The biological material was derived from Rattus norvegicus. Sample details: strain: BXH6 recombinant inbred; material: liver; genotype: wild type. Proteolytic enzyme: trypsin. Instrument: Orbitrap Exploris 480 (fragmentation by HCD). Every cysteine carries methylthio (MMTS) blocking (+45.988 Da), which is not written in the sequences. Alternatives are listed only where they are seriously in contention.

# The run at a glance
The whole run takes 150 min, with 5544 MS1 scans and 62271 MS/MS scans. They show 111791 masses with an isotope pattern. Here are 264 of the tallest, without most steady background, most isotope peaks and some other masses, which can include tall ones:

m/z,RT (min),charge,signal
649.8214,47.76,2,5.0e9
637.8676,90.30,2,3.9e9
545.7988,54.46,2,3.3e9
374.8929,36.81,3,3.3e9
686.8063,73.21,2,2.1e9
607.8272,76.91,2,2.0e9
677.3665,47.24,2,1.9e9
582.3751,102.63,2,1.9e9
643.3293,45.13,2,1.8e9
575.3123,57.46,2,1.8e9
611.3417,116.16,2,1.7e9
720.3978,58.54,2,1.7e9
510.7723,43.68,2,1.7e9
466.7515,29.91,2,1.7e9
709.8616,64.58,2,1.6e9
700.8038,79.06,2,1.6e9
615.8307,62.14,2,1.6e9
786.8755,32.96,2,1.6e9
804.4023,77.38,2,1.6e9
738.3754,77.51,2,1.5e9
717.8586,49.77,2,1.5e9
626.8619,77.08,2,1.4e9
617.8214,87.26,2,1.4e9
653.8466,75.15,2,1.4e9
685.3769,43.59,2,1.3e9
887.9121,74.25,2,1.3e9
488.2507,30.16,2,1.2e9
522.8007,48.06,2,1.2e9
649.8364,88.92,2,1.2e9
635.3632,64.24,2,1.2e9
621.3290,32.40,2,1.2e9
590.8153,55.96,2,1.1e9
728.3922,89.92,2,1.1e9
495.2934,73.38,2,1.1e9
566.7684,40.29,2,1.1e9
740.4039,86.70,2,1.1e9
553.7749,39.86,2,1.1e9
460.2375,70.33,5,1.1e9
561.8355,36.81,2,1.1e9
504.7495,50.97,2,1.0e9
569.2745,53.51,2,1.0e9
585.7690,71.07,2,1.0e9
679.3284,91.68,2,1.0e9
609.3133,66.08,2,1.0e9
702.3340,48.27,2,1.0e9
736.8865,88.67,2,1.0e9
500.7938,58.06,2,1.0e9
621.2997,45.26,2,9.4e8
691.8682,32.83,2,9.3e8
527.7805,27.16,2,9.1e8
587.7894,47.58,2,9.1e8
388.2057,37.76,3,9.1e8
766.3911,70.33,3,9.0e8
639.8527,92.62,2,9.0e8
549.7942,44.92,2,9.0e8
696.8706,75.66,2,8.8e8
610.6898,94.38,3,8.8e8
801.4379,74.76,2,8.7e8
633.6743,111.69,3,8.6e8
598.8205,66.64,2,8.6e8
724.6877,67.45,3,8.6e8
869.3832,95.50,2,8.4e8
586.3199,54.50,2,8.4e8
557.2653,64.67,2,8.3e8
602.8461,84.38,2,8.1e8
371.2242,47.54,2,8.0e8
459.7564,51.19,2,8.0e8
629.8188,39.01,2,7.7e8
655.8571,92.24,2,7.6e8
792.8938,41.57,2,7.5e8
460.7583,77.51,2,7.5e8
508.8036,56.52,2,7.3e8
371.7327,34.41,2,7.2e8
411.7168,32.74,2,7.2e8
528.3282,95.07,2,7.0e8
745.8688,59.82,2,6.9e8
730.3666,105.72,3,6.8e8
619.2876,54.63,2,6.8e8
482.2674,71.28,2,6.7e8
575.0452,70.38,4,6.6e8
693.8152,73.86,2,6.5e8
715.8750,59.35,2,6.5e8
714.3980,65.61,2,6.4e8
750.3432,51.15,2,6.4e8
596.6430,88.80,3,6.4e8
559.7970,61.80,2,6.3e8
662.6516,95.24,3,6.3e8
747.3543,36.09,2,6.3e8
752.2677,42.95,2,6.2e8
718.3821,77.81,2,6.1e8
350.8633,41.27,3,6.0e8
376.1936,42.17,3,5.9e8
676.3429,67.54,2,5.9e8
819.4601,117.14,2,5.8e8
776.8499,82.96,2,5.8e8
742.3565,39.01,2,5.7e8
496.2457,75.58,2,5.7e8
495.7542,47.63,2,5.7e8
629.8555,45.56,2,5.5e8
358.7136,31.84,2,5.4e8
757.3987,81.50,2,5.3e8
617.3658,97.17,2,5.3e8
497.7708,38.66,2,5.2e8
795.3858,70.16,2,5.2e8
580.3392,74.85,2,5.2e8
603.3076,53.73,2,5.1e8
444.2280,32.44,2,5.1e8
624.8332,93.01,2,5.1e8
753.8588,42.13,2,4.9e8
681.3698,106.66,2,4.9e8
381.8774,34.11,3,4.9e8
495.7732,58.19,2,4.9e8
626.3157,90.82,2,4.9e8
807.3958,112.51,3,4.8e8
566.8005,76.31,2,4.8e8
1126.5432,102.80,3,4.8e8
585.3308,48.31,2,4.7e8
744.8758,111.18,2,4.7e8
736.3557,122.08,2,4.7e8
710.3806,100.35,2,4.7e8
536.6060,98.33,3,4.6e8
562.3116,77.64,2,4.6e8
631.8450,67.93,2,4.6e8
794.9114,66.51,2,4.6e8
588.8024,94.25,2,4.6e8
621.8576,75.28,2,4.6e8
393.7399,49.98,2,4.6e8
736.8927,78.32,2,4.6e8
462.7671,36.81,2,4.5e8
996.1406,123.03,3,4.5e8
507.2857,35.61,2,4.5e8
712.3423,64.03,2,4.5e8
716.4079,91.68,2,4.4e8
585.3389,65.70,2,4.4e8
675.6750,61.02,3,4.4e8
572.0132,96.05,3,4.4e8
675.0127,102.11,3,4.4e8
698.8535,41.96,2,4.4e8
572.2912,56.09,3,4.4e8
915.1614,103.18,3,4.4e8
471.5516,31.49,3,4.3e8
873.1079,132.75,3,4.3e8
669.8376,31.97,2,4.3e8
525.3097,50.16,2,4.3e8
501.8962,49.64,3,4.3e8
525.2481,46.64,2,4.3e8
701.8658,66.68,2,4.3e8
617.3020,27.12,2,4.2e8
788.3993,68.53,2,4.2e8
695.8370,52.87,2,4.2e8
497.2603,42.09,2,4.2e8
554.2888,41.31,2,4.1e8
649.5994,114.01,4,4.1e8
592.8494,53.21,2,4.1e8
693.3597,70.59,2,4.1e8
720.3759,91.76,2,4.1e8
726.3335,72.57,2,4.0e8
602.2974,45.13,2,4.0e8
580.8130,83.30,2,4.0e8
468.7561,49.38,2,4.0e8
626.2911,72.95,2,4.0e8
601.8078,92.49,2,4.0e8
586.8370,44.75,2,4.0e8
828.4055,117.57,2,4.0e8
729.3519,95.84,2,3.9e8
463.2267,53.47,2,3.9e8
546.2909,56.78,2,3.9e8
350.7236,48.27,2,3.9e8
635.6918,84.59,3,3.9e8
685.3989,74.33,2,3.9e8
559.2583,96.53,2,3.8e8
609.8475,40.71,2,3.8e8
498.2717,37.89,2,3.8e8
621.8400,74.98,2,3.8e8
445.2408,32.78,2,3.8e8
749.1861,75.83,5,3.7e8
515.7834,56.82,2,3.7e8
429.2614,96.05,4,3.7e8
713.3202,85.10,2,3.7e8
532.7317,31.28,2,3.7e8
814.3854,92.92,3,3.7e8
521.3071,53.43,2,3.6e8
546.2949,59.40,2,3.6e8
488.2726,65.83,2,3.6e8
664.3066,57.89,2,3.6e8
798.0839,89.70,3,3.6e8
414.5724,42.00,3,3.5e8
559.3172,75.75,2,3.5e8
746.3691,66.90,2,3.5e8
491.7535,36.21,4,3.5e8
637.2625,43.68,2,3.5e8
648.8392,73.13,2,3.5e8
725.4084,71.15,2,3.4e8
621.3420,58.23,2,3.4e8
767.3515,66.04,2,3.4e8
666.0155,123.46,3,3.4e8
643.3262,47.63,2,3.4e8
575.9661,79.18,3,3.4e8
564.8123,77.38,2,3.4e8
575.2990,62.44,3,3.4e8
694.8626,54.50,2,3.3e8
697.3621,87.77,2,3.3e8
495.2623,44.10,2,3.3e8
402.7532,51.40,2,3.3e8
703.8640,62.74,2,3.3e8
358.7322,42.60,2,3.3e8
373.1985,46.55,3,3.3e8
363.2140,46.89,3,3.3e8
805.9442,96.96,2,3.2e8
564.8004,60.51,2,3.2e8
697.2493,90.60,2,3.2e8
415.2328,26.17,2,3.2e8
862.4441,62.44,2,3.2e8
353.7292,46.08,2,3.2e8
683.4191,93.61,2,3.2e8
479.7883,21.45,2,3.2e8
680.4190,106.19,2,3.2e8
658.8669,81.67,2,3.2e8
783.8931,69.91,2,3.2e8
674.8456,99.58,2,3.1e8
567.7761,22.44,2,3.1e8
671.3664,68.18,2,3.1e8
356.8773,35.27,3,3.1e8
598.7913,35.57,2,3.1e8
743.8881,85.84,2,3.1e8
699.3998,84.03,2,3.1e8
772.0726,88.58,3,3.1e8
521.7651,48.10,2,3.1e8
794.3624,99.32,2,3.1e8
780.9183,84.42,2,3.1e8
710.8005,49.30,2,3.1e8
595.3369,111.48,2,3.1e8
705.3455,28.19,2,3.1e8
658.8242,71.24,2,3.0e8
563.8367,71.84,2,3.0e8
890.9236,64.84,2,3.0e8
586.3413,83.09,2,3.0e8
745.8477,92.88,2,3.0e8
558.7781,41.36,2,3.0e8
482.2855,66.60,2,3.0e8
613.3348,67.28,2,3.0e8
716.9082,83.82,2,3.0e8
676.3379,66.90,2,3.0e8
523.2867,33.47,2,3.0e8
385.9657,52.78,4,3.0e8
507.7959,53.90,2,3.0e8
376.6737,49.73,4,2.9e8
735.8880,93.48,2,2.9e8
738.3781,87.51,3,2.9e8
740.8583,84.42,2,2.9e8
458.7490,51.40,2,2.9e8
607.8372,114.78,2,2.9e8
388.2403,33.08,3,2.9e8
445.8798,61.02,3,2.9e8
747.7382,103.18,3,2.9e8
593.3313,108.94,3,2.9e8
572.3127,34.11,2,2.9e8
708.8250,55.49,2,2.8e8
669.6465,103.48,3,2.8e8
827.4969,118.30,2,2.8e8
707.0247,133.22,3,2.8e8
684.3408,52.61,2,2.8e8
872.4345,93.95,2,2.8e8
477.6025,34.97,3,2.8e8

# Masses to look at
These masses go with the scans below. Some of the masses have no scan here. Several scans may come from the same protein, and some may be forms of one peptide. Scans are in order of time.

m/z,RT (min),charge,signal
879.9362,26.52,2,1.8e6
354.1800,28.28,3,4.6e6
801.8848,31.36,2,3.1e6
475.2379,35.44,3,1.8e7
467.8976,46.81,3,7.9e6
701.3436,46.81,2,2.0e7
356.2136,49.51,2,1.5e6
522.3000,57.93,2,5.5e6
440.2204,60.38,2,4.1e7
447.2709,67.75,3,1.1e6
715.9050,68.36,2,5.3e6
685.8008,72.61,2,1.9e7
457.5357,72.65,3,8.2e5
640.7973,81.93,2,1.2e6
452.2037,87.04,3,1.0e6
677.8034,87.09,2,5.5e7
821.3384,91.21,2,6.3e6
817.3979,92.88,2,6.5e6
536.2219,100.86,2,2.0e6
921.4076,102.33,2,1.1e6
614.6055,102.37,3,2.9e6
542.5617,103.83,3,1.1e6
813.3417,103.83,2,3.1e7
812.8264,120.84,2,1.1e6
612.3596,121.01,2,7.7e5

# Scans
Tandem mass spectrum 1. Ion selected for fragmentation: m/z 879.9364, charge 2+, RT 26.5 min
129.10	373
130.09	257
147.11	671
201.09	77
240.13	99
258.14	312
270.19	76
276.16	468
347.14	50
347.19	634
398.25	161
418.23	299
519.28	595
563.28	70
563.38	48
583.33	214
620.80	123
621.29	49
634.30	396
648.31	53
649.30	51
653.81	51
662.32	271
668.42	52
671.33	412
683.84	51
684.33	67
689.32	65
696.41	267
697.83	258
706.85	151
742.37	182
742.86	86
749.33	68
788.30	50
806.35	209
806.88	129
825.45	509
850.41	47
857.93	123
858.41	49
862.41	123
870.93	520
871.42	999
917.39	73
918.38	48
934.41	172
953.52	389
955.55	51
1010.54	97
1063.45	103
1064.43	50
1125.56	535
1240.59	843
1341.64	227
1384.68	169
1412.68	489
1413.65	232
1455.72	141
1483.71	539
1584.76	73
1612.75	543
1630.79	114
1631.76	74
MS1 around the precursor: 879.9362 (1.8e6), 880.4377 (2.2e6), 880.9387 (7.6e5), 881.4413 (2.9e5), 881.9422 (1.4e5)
ID: RLQGQLEQGDDTAAEK (confident)
Peak identities: 129.10 = y1-18 | 130.09 = y1-17 | 147.11 = y1 | 201.09 = internal AE | 258.14 = y2-18 | 270.19 = b2 | 276.16 = y2 | 347.19 = y3 | 398.25 = b3 | 418.23 = y4 | 519.28 = y5 | 563.28 = b10^2 | 583.33 = b5 | 620.80 = b11^2 | 634.30 = y6 | 662.32 = b12-18^2 | 668.42 = a6 | 671.33 = b12^2 | 696.41 = b6 | 706.85 = b13^2 | 742.37 = b14^2 | 749.33 = y7 | 806.35 = y8 | 806.88 = b15^2 | 825.45 = b7 | 870.93 = p-18^2 | 871.42 = p-17^2 | 917.39 = y9-17 | 934.41 = y9 | 953.52 = b8 | 1010.54 = b9 | 1063.45 = y10 | 1125.56 = b10 | 1240.59 = b11 | 1341.64 = b12 | 1384.68 = a13 | 1412.68 = b13 | 1455.72 = a14 | 1483.71 = b14 | 1584.76 = y15-18 | 1612.75 = b15

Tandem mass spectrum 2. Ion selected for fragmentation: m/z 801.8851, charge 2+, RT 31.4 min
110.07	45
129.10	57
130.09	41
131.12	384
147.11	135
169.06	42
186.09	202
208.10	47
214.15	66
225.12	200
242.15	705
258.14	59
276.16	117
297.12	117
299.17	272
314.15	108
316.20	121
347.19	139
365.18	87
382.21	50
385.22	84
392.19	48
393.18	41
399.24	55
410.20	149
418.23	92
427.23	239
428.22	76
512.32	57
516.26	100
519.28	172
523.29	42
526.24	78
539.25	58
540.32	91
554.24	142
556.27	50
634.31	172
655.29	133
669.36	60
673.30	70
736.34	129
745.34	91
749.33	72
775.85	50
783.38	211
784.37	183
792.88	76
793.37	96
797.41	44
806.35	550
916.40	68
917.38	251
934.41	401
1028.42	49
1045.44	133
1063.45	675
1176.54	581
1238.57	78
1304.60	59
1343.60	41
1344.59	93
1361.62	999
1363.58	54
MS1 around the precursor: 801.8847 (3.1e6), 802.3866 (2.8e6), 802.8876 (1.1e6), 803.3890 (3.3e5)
Against scan 1, the neutral mass is about 156.10 Da lighter. Recurring here: that scan's y3, y4, y5, y6, y7, y8, y9 and y10. Moved by the same mass: scan 1's b3 to 242.15 (b2 here), b5 to 427.23 (b4 here), b6 to 540.32 (b5 here), b7 to 669.36 (b6 here), b8 to 797.41 (b7 here).
ID: LQGQLEQGDDTAAEK (confident)
Peak identities: 129.10 = y1-18 | 130.09 = y1-17 | 147.11 = y1 | 186.09 = internal QG | 214.15 = a2 | 225.12 = b2-17 | 242.15 = b2 | 258.14 = y2-18 | 276.16 = y2 | 299.17 = b3 | 314.15 = internal QGQ | 347.19 = y3 | 399.24 = a4 | 410.20 = b4-17 | 418.23 = y4 | 427.23 = b4 | 512.32 = a5 | 519.28 = y5 | 523.29 = b5-17 | 540.32 = b5 | 634.31 = y6 | 669.36 = b6 | 736.34 = y14-18^2 | 745.34 = y14^2 | 749.33 = y7 | 792.88 = p-18^2 | 793.37 = p-17^2 | 797.41 = b7 | 806.35 = y8 | 916.40 = y9-18 | 917.38 = y9-17 | 934.41 = y9 | 1045.44 = y10-18 | 1063.45 = y10 | 1176.54 = y11 | 1238.57 = b12-18 | 1304.60 = y12 | 1343.60 = y13-18 | 1344.59 = y13-17 | 1361.62 = y13

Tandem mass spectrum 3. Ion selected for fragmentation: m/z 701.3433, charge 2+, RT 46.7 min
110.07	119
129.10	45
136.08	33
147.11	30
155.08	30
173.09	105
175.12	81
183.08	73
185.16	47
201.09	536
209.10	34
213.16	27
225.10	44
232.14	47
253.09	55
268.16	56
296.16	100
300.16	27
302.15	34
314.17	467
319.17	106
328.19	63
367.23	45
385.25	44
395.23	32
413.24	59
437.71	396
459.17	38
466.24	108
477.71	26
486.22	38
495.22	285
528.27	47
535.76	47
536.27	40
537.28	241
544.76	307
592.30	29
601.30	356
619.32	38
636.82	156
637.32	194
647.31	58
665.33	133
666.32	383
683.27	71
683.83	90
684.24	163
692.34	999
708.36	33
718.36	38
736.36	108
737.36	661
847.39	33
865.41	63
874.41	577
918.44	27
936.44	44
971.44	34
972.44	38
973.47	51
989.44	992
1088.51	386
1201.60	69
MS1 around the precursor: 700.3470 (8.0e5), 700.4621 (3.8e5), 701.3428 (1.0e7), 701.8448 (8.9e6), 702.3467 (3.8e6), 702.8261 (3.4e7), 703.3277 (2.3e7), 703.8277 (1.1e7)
ID: EALVDHAEAFSGR (confident)
Peak identities: 110.07 = imm. H | 173.09 = a2 | 175.12 = y1 | 183.08 = b2-18 | 185.16 = internal LV-28 | 201.09 = b2 | 209.10 = internal HA | 213.16 = internal LV | 225.10 = internal DH-28 | 232.14 = y2 | 253.09 = internal DH | 296.16 = b3-18 | 302.15 = y3-17 | 314.17 = b3 | 319.17 = y3 | 328.19 = internal LVD | 385.25 = a4 | 395.23 = b4-18 | 413.24 = b4 | 437.71 = y8^2 | 466.24 = y4 | 486.22 = y9-18^2 | 495.22 = y9^2 | 528.27 = b5 | 535.76 = y10-18^2 | 537.28 = y5 | 544.76 = y10^2 | 592.30 = y11-18^2 | 601.30 = y11^2 | 636.82 = y12^2 | 637.32 = y12^2 iso1 | 647.31 = b6-18 | 665.33 = b6 | 666.32 = y6 | 692.34 = p-18^2 | 708.36 = a7 | 718.36 = b7-18 | 736.36 = b7 | 737.36 = y7 | 847.39 = b8-18 | 865.41 = b8 | 874.41 = y8 | 918.44 = b9-18 | 936.44 = b9 | 989.44 = y9 | 1088.51 = y10 | 1201.60 = y11

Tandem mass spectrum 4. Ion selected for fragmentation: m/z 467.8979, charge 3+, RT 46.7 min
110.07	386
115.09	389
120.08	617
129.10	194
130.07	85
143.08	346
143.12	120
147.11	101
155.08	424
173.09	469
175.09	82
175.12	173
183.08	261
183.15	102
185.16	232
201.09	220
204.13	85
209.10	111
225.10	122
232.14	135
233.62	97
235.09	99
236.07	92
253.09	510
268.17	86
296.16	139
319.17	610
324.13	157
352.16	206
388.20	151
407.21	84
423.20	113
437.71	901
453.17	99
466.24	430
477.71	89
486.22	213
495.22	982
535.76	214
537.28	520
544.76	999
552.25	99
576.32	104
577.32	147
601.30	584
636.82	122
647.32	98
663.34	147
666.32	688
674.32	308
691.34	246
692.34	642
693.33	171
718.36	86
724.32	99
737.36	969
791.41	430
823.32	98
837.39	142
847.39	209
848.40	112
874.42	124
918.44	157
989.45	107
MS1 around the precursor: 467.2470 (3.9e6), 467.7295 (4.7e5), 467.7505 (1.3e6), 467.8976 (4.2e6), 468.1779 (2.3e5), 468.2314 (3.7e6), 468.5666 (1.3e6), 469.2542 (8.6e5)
The same neutral mass as scan 3, in a different charge state and at about the same time. Shared peaks include scan 3's y7, y8, y8^2, y9, y9^2, y10^2, y11^2 and y12^2.
ID: EALVDHAEAFSGR (confident)
Peak identities: 110.07 = imm. H | 120.08 = imm. F | 173.09 = a2 | 175.12 = y1 | 183.08 = b2-18 | 201.09 = b2 | 209.10 = internal HA | 225.10 = internal DH-28 | 232.14 = y2 | 233.62 = y4^2 | 253.09 = internal DH | 296.16 = b3-18 | 319.17 = y3 | 324.13 = internal DHA | 352.16 = internal VDH | 437.71 = y8^2 | 453.17 = internal DHAE | 466.24 = y4 | 486.22 = y9-18^2 | 495.22 = y9^2 | 535.76 = y10-18^2 | 537.28 = y5 | 544.76 = y10^2 | 601.30 = y11^2 | 636.82 = y12^2 | 666.32 = y6 | 718.36 = b7-18 | 737.36 = y7 | 874.42 = y8 | 918.44 = b9-18 | 989.45 = y9

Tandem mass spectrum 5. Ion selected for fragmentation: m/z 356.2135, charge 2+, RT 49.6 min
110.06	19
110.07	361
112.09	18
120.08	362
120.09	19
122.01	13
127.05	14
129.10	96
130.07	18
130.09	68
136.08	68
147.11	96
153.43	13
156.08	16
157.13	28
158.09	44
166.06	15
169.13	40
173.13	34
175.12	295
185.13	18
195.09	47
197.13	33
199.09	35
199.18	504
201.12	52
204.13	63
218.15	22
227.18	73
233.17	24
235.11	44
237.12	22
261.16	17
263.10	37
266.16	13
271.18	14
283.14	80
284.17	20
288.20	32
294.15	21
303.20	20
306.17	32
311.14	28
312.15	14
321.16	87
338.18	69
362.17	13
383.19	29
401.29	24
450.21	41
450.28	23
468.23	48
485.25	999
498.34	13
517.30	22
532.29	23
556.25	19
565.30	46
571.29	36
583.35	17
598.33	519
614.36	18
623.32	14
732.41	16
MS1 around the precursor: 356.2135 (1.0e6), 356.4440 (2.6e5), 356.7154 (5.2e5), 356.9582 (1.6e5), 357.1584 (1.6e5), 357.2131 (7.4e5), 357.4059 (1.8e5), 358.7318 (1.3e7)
ID: HISIGGK (doubtful)
Peak identities: 110.07 = imm. H | 129.10 = y1-18 | 130.09 = y1-17 | 147.11 = y1 | 204.13 = y2 | 261.16 = y3 | 338.18 = b3 | 565.30 = b6

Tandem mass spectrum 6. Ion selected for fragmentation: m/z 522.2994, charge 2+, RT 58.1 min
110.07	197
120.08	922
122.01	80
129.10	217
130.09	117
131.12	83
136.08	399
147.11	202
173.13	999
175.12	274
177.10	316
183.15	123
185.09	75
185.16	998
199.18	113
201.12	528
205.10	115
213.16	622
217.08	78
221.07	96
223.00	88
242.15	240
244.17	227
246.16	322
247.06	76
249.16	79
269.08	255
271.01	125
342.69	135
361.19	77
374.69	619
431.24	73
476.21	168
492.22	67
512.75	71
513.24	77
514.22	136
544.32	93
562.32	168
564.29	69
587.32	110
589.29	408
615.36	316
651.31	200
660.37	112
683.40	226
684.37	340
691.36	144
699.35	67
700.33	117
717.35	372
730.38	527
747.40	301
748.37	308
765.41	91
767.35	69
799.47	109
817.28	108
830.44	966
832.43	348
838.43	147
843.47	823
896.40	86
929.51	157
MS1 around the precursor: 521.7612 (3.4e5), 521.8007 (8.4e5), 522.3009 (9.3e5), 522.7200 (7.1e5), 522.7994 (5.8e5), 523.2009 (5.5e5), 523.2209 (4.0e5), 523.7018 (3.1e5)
ID: TVLDALQQR (confident)
Peak identities: 173.13 = a2 | 175.12 = y1 | 201.12 = b2 | 431.24 = y3 | 544.32 = y4 | 615.36 = y5 | 730.38 = y6 | 843.47 = y7

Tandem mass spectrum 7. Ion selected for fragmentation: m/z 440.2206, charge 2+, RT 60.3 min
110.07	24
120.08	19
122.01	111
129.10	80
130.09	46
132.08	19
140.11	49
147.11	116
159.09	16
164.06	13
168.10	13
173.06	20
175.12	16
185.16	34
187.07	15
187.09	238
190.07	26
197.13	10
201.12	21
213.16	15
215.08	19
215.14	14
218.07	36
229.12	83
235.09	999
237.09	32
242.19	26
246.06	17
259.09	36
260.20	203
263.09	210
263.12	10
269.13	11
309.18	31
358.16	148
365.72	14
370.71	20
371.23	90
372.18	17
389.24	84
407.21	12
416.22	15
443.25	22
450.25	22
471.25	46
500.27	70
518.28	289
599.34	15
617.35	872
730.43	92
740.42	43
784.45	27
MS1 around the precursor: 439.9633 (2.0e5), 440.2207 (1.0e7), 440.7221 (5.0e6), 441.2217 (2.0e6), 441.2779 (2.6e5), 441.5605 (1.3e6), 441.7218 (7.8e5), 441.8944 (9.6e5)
ID: CLVEELK (confident)
Peak identities: 122.01 = a1 | 129.10 = y1-18 | 130.09 = y1-17 | 147.11 = y1 | 185.16 = internal LV-28 | 201.12 = internal VE-28 | 213.16 = internal LV | 229.12 = internal VE | 235.09 = a2 | 242.19 = y2-18 | 259.09 = internal EE | 260.20 = y2 | 263.09 = b2 | 309.18 = y5^2 | 358.16 = internal VEE | 365.72 = y6^2 | 371.23 = y3-18 | 372.18 = internal EEL | 389.24 = y3 | 500.27 = y4-18 | 518.28 = y4 | 599.34 = y5-18 | 617.35 = y5 | 730.43 = y6

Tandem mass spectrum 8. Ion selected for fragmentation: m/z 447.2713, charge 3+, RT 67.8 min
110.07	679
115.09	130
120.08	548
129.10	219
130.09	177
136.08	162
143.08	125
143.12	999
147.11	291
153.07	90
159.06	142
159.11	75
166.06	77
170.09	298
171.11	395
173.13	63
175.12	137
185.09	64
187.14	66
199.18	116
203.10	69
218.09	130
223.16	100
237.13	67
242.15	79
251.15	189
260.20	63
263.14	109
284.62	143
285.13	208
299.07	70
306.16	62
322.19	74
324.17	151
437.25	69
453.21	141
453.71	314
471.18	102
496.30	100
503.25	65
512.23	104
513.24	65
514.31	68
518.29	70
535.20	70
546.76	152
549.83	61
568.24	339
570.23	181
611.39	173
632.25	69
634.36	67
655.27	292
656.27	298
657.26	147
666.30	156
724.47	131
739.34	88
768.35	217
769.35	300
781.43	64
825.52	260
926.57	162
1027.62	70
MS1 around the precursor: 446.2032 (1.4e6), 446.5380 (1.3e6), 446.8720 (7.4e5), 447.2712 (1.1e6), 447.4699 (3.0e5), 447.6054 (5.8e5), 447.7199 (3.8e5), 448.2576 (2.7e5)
ID: GLAATTTITHLLK (confident)
Peak identities: 110.07 = imm. H | 129.10 = y1-18 | 130.09 = y1-17 | 143.12 = a2 | 147.11 = y1 | 171.11 = b2 | 187.14 = y3^2 | 242.15 = b3 | 260.20 = y2 | 514.31 = y9^2 | 549.83 = y10^2 | 611.39 = y5 | 724.47 = y6 | 825.52 = y7 | 926.57 = y8 | 1027.62 = y9
Probably co-isolated: NMSVHLSPCFR [z=3] - 322.19 = y2 | 471.18 = y3 | 568.24 = y4 | 655.27 = y5 | 768.35 = y6

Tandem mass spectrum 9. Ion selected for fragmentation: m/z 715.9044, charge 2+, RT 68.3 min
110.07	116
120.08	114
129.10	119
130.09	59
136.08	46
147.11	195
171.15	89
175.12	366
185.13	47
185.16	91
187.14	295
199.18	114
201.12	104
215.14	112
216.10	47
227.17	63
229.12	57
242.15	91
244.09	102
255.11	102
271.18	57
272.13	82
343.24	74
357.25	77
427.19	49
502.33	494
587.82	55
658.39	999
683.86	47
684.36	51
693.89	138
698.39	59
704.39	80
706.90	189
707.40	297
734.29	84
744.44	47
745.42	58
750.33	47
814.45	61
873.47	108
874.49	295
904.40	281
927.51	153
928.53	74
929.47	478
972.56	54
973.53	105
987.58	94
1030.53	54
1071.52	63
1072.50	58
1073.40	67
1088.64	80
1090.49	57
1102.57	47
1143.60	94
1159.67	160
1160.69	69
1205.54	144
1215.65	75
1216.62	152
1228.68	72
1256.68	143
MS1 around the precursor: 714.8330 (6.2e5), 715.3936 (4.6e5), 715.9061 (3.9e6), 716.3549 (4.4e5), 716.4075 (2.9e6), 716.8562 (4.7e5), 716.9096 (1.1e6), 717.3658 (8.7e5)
ID: DRATLGISDTLIR (confident)
Peak identities: 175.12 = y1 | 187.14 = internal TL-28 | 199.18 = internal LI-28 | 201.12 = internal IS | 215.14 = internal TL | 227.17 = internal LI | 255.11 = b2-17 | 271.18 = y2-17 | 272.13 = b2 | 427.19 = b4-17 | 502.33 = y4 | 658.39 = y12^2 | 704.39 = y6 | 706.90 = p-18^2 | 707.40 = p-17^2 | 814.45 = b8 | 874.49 = y8 | 929.47 = b9 | 987.58 = y9 | 1030.53 = b10 | 1088.64 = y10 | 1143.60 = b11 | 1159.67 = y11 | 1228.68 = a12 | 1256.68 = b12

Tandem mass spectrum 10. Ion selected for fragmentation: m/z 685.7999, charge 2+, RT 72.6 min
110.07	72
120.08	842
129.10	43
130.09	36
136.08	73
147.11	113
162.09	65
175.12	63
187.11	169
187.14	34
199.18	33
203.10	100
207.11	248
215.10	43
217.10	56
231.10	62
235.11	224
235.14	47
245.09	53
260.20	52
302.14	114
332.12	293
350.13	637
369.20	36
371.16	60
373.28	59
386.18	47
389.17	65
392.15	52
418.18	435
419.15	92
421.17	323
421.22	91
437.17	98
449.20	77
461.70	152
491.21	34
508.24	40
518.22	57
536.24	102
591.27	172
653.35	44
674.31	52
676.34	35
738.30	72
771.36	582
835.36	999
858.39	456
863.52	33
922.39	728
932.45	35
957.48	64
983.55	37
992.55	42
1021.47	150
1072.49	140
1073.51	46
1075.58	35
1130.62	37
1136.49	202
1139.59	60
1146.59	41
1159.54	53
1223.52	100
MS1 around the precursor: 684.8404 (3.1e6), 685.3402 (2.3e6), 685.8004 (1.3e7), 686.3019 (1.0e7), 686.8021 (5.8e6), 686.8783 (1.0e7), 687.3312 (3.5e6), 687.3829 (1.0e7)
ID: FSDVSPM[Oxidation]GLPCR (confident)
Peak identities: 120.08 = imm. F | 175.12 = y1 | 187.11 = internal VS | 207.11 = a2 | 215.10 = internal DV | 217.10 = b2-18 | 235.11 = b2 | 245.09 = internal PM[Oxidation] | 302.14 = internal SDV | 332.12 = b3-18 | 350.13 = b3 | 386.18 = y7-64^2 | 389.17 = internal SDVS | 418.18 = y7^2 | 421.17 = y3 | 449.20 = b4 | 461.70 = y8^2 | 508.24 = a5 | 518.22 = b5-18 | 536.24 = b5 | 591.27 = y5 | 674.31 = y6-64 | 738.30 = y6 | 771.36 = y7-64 | 835.36 = y7 | 858.39 = y8-64 | 922.39 = y8 | 1021.47 = y9 | 1072.49 = y10-64 | 1136.49 = y10 | 1223.52 = y11

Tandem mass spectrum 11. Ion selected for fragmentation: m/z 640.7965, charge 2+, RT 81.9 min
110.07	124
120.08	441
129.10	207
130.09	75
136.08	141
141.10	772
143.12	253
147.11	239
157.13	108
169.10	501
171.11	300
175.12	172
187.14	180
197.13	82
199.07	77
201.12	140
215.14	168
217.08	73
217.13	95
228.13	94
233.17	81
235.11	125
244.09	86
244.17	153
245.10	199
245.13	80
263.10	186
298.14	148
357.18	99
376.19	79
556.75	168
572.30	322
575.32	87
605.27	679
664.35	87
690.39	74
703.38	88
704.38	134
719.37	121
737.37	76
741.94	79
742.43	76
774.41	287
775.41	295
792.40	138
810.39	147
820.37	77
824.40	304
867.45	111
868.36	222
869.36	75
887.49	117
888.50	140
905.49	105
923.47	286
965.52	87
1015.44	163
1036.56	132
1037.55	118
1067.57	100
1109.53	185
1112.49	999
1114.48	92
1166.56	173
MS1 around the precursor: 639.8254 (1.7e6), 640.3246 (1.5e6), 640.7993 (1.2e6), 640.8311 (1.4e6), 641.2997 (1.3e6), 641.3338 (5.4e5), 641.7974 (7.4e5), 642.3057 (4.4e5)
ID: APPFCFPEAQK (confident)
Peak identities: 120.08 = imm. F | 129.10 = y1-18 | 130.09 = y1-17 | 141.10 = a2 | 147.11 = y1 | 169.10 = b2 | 298.14 = internal PEA | 556.75 = y9^2 | 572.30 = y5 | 605.27 = y10^2 | 719.37 = y6 | 868.36 = y7 | 1015.44 = y8 | 1112.49 = y9
Probably co-isolated: GLCAIAQAESLR [z=2] - 171.11 = b2 | 175.12 = y1 | 575.32 = y5 | 703.38 = y6 | 774.41 = y7 | 887.49 = y8

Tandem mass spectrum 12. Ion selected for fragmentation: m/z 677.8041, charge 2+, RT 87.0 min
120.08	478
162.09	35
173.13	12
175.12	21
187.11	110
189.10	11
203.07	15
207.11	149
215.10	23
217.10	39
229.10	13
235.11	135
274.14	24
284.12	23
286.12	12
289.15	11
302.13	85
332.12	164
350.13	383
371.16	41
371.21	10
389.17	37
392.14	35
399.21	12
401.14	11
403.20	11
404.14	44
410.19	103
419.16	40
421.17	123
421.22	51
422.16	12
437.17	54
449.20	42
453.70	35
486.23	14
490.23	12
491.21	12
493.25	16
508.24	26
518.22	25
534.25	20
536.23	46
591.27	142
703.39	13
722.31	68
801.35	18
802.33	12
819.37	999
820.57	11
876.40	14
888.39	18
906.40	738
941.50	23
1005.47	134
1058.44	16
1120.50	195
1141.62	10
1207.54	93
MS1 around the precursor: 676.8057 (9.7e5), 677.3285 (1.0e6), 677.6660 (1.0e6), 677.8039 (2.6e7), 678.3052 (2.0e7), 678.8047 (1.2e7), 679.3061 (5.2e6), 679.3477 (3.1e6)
Against scan 10, the neutral mass is about 15.99 Da lighter. The peaks in common include scan 10's b2, b3, b4, b5, y1, y3 and y5. Moved by the same mass, divided by the ion's charge: that scan's y6 to 722.31, y7 to 819.37, y7^2 to 410.19, y8 to 906.40, y8^2 to 453.70.
ID: FSDVSPMGLPCR (confident)
Peak identities: 120.08 = imm. F | 175.12 = y1 | 187.11 = internal VS | 203.07 = internal SD | 207.11 = a2 | 215.10 = internal DV | 217.10 = b2-18 | 229.10 = internal PM | 235.11 = b2 | 284.12 = internal SDV-18 | 286.12 = internal PMG | 302.13 = internal SDV | 332.12 = b3-18 | 350.13 = b3 | 389.17 = internal SDVS | 399.21 = internal PMGL | 404.14 = y3-17 | 410.19 = y7^2 | 421.17 = y3 | 449.20 = b4 | 453.70 = y8^2 | 508.24 = a5 | 518.22 = b5-18 | 534.25 = y4 | 536.23 = b5 | 591.27 = y5 | 722.31 = y6 | 819.37 = y7 | 888.39 = y8-18 | 906.40 = y8 | 1005.47 = y9 | 1120.50 = y10 | 1207.54 = y11

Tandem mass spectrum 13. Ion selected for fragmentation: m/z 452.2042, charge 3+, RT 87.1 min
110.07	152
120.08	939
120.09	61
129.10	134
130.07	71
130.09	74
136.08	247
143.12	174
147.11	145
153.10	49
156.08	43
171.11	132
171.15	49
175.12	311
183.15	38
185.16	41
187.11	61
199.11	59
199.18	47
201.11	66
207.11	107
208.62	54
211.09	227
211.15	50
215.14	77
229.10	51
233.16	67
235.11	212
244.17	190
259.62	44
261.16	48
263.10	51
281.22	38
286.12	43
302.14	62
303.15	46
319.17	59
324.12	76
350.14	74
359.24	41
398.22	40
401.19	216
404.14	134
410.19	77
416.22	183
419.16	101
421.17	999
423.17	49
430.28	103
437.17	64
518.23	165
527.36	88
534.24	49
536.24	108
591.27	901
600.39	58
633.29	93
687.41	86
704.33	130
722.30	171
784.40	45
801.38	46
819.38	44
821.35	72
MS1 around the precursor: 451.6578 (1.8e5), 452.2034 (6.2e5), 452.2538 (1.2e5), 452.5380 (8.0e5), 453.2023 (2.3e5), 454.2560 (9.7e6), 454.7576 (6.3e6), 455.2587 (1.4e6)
Same neutral mass as scan 12, at another charge and at about the same time. The peaks in common include scan 12's b5, y1, y3, y4, y5, y6, y7 and y7^2.
ID: FSDVSPMGLPCR (confident)
Peak identities: 120.08 = imm. F | 143.12 = internal GL-28 | 171.11 = internal GL | 175.12 = y1 | 183.15 = internal LP-28 | 187.11 = internal VS | 201.11 = internal PM-28 | 207.11 = a2 | 211.09 = y3^2 | 211.15 = internal LP | 229.10 = internal PM | 235.11 = b2 | 286.12 = internal PMG | 302.14 = internal SDV | 324.12 = y2 | 350.14 = b3 | 404.14 = y3-17 | 410.19 = y7^2 | 421.17 = y3 | 518.23 = b5-18 | 534.24 = y4 | 536.24 = b5 | 591.27 = y5 | 633.29 = b6 | 722.30 = y6 | 819.38 = y7 | 821.35 = b8

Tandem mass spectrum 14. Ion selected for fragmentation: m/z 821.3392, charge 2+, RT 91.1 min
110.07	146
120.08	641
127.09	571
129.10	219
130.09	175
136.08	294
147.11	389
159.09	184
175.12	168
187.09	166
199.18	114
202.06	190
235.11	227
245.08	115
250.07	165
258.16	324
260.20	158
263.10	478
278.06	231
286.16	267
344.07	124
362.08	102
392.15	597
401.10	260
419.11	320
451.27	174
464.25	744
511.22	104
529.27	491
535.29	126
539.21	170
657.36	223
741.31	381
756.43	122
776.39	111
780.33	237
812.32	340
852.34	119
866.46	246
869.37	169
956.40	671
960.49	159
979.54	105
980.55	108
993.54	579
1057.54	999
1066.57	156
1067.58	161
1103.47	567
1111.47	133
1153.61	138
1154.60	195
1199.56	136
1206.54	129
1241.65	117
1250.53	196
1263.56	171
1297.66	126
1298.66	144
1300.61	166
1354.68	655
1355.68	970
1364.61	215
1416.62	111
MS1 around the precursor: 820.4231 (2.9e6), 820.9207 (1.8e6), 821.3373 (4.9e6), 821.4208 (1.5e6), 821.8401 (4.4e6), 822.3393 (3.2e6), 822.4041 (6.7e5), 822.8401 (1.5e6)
ID: QCTGCPGM[Oxidation]VSFYIK (confident)
Peak identities: 120.08 = imm. F | 129.10 = y1-18 | 130.09 = y1-17 | 136.08 = imm. Y | 147.11 = y1 | 250.07 = a2 | 260.20 = y2 | 278.06 = b2 | 362.08 = b3-17 | 419.11 = b4-17 | 529.27 = y9^2 | 657.36 = y5 | 756.43 = y6 | 812.32 = p-18^2 | 960.49 = y8 | 993.54 = y9-64 | 1057.54 = y9 | 1199.56 = y11-64 | 1206.54 = y10 | 1263.56 = y11 | 1300.61 = y12-64 | 1364.61 = y12
Probably co-isolated: FDEFFSQGCAPGYK [z=2] - 263.10 = b2 | 392.15 = b3 | 464.25 = y4 | 535.29 = y5 | 539.21 = b4 | 741.31 = y7 | 869.37 = y8 | 956.40 = y9 | 1103.47 = y10 | 1250.53 = y11

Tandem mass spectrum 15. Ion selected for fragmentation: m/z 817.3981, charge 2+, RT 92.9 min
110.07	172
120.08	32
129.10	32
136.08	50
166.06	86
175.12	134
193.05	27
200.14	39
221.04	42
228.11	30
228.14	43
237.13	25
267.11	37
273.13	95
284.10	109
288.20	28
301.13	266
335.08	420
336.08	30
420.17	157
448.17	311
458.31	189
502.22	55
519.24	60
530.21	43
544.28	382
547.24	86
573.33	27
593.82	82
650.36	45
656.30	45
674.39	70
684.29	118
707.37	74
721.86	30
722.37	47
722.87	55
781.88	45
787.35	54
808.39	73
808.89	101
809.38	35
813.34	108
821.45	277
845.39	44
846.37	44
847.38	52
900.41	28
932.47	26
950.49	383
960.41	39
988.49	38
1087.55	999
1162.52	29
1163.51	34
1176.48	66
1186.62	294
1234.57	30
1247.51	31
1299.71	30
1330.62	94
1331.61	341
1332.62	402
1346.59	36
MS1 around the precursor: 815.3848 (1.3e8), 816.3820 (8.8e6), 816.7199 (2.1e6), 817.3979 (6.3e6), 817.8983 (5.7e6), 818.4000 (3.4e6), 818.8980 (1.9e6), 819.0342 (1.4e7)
ID: ACNLVHEFTDAVIR (confident)
Peak identities: 110.07 = imm. H | 120.08 = imm. F | 175.12 = y1 | 193.05 = a2 | 200.14 = internal NL-28 | 221.04 = b2 | 228.14 = internal NL | 237.13 = internal VH | 267.11 = internal HE | 288.20 = y2 | 335.08 = b3 | 420.17 = a4 | 448.17 = b4 | 458.31 = y4 | 519.24 = a5 | 530.21 = b5-17 | 544.28 = y9^2 | 547.24 = b5 | 573.33 = y5 | 593.82 = y10^2 | 650.36 = y11^2 | 656.30 = a6 | 674.39 = y6 | 684.29 = b6 | 707.37 = y12^2 | 781.88 = y13^2 | 808.39 = p-18^2 | 808.89 = p-17^2 | 813.34 = b7 | 821.45 = y7 | 932.47 = y8-18 | 950.49 = y8 | 960.41 = b8 | 1087.55 = y9 | 1176.48 = b10 | 1186.62 = y10 | 1247.51 = b11 | 1299.71 = y11 | 1346.59 = b12

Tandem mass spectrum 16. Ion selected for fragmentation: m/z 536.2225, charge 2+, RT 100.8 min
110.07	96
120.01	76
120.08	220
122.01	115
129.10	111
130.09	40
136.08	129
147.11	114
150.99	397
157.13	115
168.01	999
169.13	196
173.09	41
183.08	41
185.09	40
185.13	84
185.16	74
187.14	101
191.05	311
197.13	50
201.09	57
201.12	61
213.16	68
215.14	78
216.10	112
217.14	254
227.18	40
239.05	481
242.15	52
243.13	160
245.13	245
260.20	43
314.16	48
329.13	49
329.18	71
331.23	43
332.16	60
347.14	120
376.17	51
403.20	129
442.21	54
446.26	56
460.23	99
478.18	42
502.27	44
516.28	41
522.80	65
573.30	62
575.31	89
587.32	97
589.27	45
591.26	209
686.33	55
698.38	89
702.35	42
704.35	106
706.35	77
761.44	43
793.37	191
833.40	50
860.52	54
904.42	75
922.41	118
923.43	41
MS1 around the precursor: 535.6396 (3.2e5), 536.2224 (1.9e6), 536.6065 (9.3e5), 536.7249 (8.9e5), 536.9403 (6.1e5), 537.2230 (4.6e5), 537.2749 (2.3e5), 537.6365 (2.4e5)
ID: LMMSQLEAC (confident)
Peak identities: 168.01 = y1 | 217.14 = a2 | 239.05 = y2 | 245.13 = b2 | 329.13 = internal MSQ-18 | 329.18 = internal SQL | 347.14 = internal MSQ | 376.17 = b3 | 478.18 = internal MMSQ | 591.26 = b5 | 686.33 = b6-18 | 704.35 = b6 | 833.40 = b7 | 904.42 = b8

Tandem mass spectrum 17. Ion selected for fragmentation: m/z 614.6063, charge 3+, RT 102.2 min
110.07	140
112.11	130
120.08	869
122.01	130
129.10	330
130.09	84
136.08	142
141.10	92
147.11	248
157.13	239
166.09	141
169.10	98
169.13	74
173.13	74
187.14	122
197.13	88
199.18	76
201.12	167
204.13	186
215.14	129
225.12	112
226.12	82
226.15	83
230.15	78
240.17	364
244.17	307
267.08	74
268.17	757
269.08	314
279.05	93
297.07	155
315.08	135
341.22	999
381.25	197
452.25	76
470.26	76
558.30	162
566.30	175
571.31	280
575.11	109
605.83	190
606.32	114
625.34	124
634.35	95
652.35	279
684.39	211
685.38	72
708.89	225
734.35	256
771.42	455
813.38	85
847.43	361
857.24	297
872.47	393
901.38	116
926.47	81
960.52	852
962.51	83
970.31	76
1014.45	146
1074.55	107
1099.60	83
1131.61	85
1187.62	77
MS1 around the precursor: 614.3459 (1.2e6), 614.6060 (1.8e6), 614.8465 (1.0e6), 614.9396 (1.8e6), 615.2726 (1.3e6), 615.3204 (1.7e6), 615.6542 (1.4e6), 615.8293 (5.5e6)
ID: FCCEPAGGLTSLTEPPK (confident)
Peak identities: 120.08 = imm. F | 129.10 = y1-18 | 130.09 = y1-17 | 141.10 = internal PA-28 | 147.11 = y1 | 169.10 = internal PA | 173.13 = internal SL-28 | 187.14 = internal LT-28 | 197.13 = internal LT-18 | 201.12 = internal SL | 215.14 = internal LT | 226.12 = internal PAG | 226.15 = y2-18 | 244.17 = y2 | 269.08 = a2 | 279.05 = internal CE | 297.07 = b2 | 341.22 = y3 | 452.25 = y4-18 | 470.26 = y4 | 571.31 = y5 | 575.11 = b4 | 625.34 = y13-18^2 | 634.35 = y13^2 | 684.39 = y6 | 771.42 = y7 | 857.24 = b8 | 872.47 = y8 | 1099.60 = y11

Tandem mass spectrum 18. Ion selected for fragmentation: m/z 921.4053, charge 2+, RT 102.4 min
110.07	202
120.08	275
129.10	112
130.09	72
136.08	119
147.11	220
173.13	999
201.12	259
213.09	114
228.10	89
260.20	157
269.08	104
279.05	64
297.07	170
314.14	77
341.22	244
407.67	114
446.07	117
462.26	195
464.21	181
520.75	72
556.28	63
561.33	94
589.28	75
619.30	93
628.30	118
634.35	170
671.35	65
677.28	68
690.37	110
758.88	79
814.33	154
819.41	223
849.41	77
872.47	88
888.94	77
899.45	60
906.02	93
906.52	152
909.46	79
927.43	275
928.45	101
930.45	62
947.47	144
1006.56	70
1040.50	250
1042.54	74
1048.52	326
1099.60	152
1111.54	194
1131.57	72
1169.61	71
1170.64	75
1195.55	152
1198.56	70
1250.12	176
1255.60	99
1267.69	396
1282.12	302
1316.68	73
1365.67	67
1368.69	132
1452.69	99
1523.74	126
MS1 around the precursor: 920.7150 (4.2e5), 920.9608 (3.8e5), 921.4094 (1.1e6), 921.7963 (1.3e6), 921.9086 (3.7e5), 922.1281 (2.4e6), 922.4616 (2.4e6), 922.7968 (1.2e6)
Same neutral mass as scan 17, at another charge and at about the same time. Recurring here: scan 17's b2, y1, y3, y8, y11 and y13^2.
ID: FCCEPAGGLTSLTEPPK (confident)
Peak identities: 120.08 = imm. F | 129.10 = y1-18 | 130.09 = y1-17 | 147.11 = y1 | 269.08 = a2 | 297.07 = b2 | 341.22 = y3 | 446.07 = b3 | 634.35 = y13^2 | 872.47 = y8 | 1099.60 = y11 | 1170.64 = y12 | 1267.69 = y13

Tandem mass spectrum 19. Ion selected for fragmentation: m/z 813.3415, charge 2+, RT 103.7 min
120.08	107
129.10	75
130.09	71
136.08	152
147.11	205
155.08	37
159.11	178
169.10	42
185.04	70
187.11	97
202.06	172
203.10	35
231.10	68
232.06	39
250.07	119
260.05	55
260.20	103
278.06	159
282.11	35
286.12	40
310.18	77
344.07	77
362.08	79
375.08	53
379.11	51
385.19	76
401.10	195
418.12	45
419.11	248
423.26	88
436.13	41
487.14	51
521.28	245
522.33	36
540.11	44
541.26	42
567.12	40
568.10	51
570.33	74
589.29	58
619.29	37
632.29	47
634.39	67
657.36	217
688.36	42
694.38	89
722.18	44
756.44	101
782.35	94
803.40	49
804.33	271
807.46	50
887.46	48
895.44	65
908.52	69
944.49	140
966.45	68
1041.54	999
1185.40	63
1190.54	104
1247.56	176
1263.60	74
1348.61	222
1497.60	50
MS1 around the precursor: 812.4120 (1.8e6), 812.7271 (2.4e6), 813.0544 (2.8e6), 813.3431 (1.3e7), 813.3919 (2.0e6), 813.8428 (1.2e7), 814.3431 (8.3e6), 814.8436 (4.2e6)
Compared with scan 14, the neutral mass is about 16.00 Da lighter. Shared peaks include that scan's b2, y1, y2 and y5. Shifted by that mass, divided by the ion's charge: scan 14's y8 to 944.49, y9 to 1041.54, y9^2 to 521.28, y10 to 1190.54, y11 to 1247.56.
ID: QCTGCPGMVSFYIK (confident)
Peak identities: 120.08 = imm. F | 129.10 = y1-18 | 130.09 = y1-17 | 136.08 = imm. Y | 147.11 = y1 | 155.08 = internal PG | 159.11 = internal VS-28 | 169.10 = internal VS-18 | 187.11 = internal VS | 250.07 = a2 | 260.05 = b2-18 | 260.20 = y2 | 278.06 = b2 | 362.08 = b3-17 | 379.11 = b3 | 385.19 = internal PGMV | 418.12 = b4-18 | 419.11 = b4-17 | 423.26 = y3 | 521.28 = y9^2 | 567.12 = b5-18 | 568.10 = b5-17 | 570.33 = y4 | 619.29 = internal PGMVSF | 657.36 = y5 | 722.18 = b7-17 | 804.33 = p-18^2 | 887.46 = y7 | 944.49 = y8 | 1041.54 = y9 | 1185.40 = b11-18 | 1190.54 = y10 | 1247.56 = y11 | 1348.61 = y12 | 1497.60 = y13

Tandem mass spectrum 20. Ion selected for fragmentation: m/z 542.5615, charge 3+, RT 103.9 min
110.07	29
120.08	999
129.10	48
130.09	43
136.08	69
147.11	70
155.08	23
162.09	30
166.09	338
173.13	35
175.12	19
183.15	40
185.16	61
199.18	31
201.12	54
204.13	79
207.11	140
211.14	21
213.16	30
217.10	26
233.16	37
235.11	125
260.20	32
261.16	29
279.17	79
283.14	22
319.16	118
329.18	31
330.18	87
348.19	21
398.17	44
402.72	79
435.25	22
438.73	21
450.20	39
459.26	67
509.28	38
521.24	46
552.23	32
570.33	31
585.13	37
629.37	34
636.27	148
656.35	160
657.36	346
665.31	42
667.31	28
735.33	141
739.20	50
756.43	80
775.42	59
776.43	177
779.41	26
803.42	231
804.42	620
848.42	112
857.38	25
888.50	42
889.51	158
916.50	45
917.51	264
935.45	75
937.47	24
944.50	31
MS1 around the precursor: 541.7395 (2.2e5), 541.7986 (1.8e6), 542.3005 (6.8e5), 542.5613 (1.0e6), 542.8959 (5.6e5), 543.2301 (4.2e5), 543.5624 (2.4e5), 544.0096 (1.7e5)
Same neutral mass as scan 19, in a different charge state and at about the same time. The peaks in common include scan 19's y1, y2, y4, y5 and y8.
ID: QCTGCPGMVSFYIK (confident)
Peak identities: 120.08 = imm. F | 129.10 = y1-18 | 130.09 = y1-17 | 136.08 = imm. Y | 147.11 = y1 | 260.20 = y2 | 329.18 = y5^2 | 398.17 = internal SFY | 570.33 = y4 | 585.13 = b5 | 657.36 = y5 | 739.20 = b7 | 756.43 = y6 | 944.50 = y8

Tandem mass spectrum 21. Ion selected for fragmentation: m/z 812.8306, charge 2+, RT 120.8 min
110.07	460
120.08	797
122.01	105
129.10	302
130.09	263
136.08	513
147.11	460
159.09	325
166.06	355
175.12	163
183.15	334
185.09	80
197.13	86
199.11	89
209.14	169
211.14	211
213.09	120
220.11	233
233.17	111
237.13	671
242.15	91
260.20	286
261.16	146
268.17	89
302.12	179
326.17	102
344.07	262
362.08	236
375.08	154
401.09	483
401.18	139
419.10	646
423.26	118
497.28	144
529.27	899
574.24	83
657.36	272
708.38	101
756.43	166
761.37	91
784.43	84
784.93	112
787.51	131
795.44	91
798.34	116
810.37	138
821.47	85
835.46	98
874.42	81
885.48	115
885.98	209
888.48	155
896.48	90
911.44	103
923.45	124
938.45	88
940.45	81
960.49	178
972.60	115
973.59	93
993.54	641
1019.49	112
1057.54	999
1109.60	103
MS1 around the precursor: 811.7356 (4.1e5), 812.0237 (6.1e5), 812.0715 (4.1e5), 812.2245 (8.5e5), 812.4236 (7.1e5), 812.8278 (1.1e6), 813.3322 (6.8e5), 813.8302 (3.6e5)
Against scan 14, this peptide measures about 17.02 Da lighter. The peaks in common include scan 14's y1, y2, y5, y6, y8, y9 and y9^2.
ID: [Gln->pyro-Glu]-QCTGCPGM[Oxidation]VSFYIK (fairly confident)
Peak identities: 120.08 = imm. F | 129.10 = y1-18 | 130.09 = y1-17 | 136.08 = imm. Y | 147.11 = y1 | 260.20 = y2 | 302.12 = internal PGM[Oxidation] | 344.07 = b3-18 | 362.08 = b3 | 401.09 = b4-18 | 419.10 = b4 | 423.26 = y3 | 497.28 = y9-64^2 | 529.27 = y9^2 | 657.36 = y5 | 756.43 = y6 | 960.49 = y8 | 993.54 = y9-64 | 1057.54 = y9

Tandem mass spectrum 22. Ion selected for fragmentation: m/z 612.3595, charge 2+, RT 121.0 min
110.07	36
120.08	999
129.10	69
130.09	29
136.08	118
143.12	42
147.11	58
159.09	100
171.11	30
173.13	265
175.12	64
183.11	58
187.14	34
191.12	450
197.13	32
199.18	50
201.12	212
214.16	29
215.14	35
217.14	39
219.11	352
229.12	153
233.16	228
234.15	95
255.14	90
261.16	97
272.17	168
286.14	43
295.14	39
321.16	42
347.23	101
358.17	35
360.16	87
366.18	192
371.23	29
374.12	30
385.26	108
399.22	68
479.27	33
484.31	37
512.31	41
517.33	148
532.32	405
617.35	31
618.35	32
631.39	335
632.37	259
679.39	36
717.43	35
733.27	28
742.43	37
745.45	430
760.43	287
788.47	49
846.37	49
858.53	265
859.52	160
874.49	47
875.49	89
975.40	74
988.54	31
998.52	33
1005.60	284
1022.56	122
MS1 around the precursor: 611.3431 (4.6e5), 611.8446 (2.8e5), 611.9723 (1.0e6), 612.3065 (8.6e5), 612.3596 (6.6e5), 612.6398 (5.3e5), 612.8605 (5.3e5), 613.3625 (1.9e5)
ID: AFFLLDGILSK (confident)
Peak identities: 120.08 = imm. F | 129.10 = y1-18 | 130.09 = y1-17 | 143.12 = internal GI-28 | 147.11 = y1 | 171.11 = internal GI | 173.13 = internal LS-28 | 183.11 = internal LS-18 | 191.12 = a2 | 201.12 = internal LS | 219.11 = b2 | 229.12 = internal LD | 233.16 = internal FL-28 | 234.15 = y2 | 261.16 = internal FL | 286.14 = internal LDG | 295.14 = internal FF | 347.23 = y3 | 366.18 = b3 | 371.23 = internal GILS | 399.22 = internal LLDG | 479.27 = b4 | 517.33 = y5 | 632.37 = y6 | 745.45 = y7 | 858.53 = y8 | 1005.60 = y9

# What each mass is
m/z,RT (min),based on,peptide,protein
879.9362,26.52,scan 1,RLQGQLEQGDDTAAEK,Abcf1
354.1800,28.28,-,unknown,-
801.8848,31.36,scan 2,LQGQLEQGDDTAAEK,Abcf1
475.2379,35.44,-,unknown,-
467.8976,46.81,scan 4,EALVDHAEAFSGR,Cyp2b3
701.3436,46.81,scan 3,EALVDHAEAFSGR,Cyp2b3
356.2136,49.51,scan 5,HISIGGK (only a guess),"Met, if the peptide is right"
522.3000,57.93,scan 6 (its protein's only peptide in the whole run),TVLDALQQR,Cc2d1b (rests on one peptide)
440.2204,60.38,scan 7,CLVEELK,Cyp2b3 (or a close relative)
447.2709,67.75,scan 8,GLAATTTITHLLK,Cth
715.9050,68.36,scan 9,DRATLGISDTLIR,Cth
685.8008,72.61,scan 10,FSDVSPM[Oxidation]GLPCR,Cyp2b3
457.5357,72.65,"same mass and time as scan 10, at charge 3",FSDVSPM[Oxidation]GLPCR,Cyp2b3
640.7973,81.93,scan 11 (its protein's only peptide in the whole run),APPFCFPEAQK,Eng (rests on one peptide)
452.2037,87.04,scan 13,FSDVSPMGLPCR,Cyp2b3
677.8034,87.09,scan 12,FSDVSPMGLPCR,Cyp2b3
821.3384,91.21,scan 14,QCTGCPGM[Oxidation]VSFYIK,Cth
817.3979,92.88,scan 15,ACNLVHEFTDAVIR,Cyp4f1
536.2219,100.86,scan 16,LMMSQLEAC,Slc25a15
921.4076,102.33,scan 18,FCCEPAGGLTSLTEPPK,Ndufv2
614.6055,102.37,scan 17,FCCEPAGGLTSLTEPPK,Ndufv2
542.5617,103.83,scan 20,QCTGCPGMVSFYIK,Cth
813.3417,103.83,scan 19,QCTGCPGMVSFYIK,Cth
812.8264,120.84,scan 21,[Gln->pyro-Glu]-QCTGCPGM[Oxidation]VSFYIK,Cth
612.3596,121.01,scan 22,AFFLLDGILSK,Met

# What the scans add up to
- Scans 1 and 2: 2 peptides of ATP-binding cassette sub-family F member 1 (Abcf1, Q6MG08). These scans cover residues 390-405 of its 839 residues.
- Scans 3, 4, 7, 10, 12 and 13: 3 peptides of Cytochrome P450 2B3 (Cyp2b3, P13107). These scans cover residues 86-98, 152-158 and 359-370 of its 491 residues. 1 of the peptides could also come from a close relative.
- Scans 8, 9, 14, 19, 20 and 21: 3 peptides of Cystathionine gamma-lyase (Cth, P18757). These scans cover residues 89-101, 305-318 and 362-374 of its 398 residues.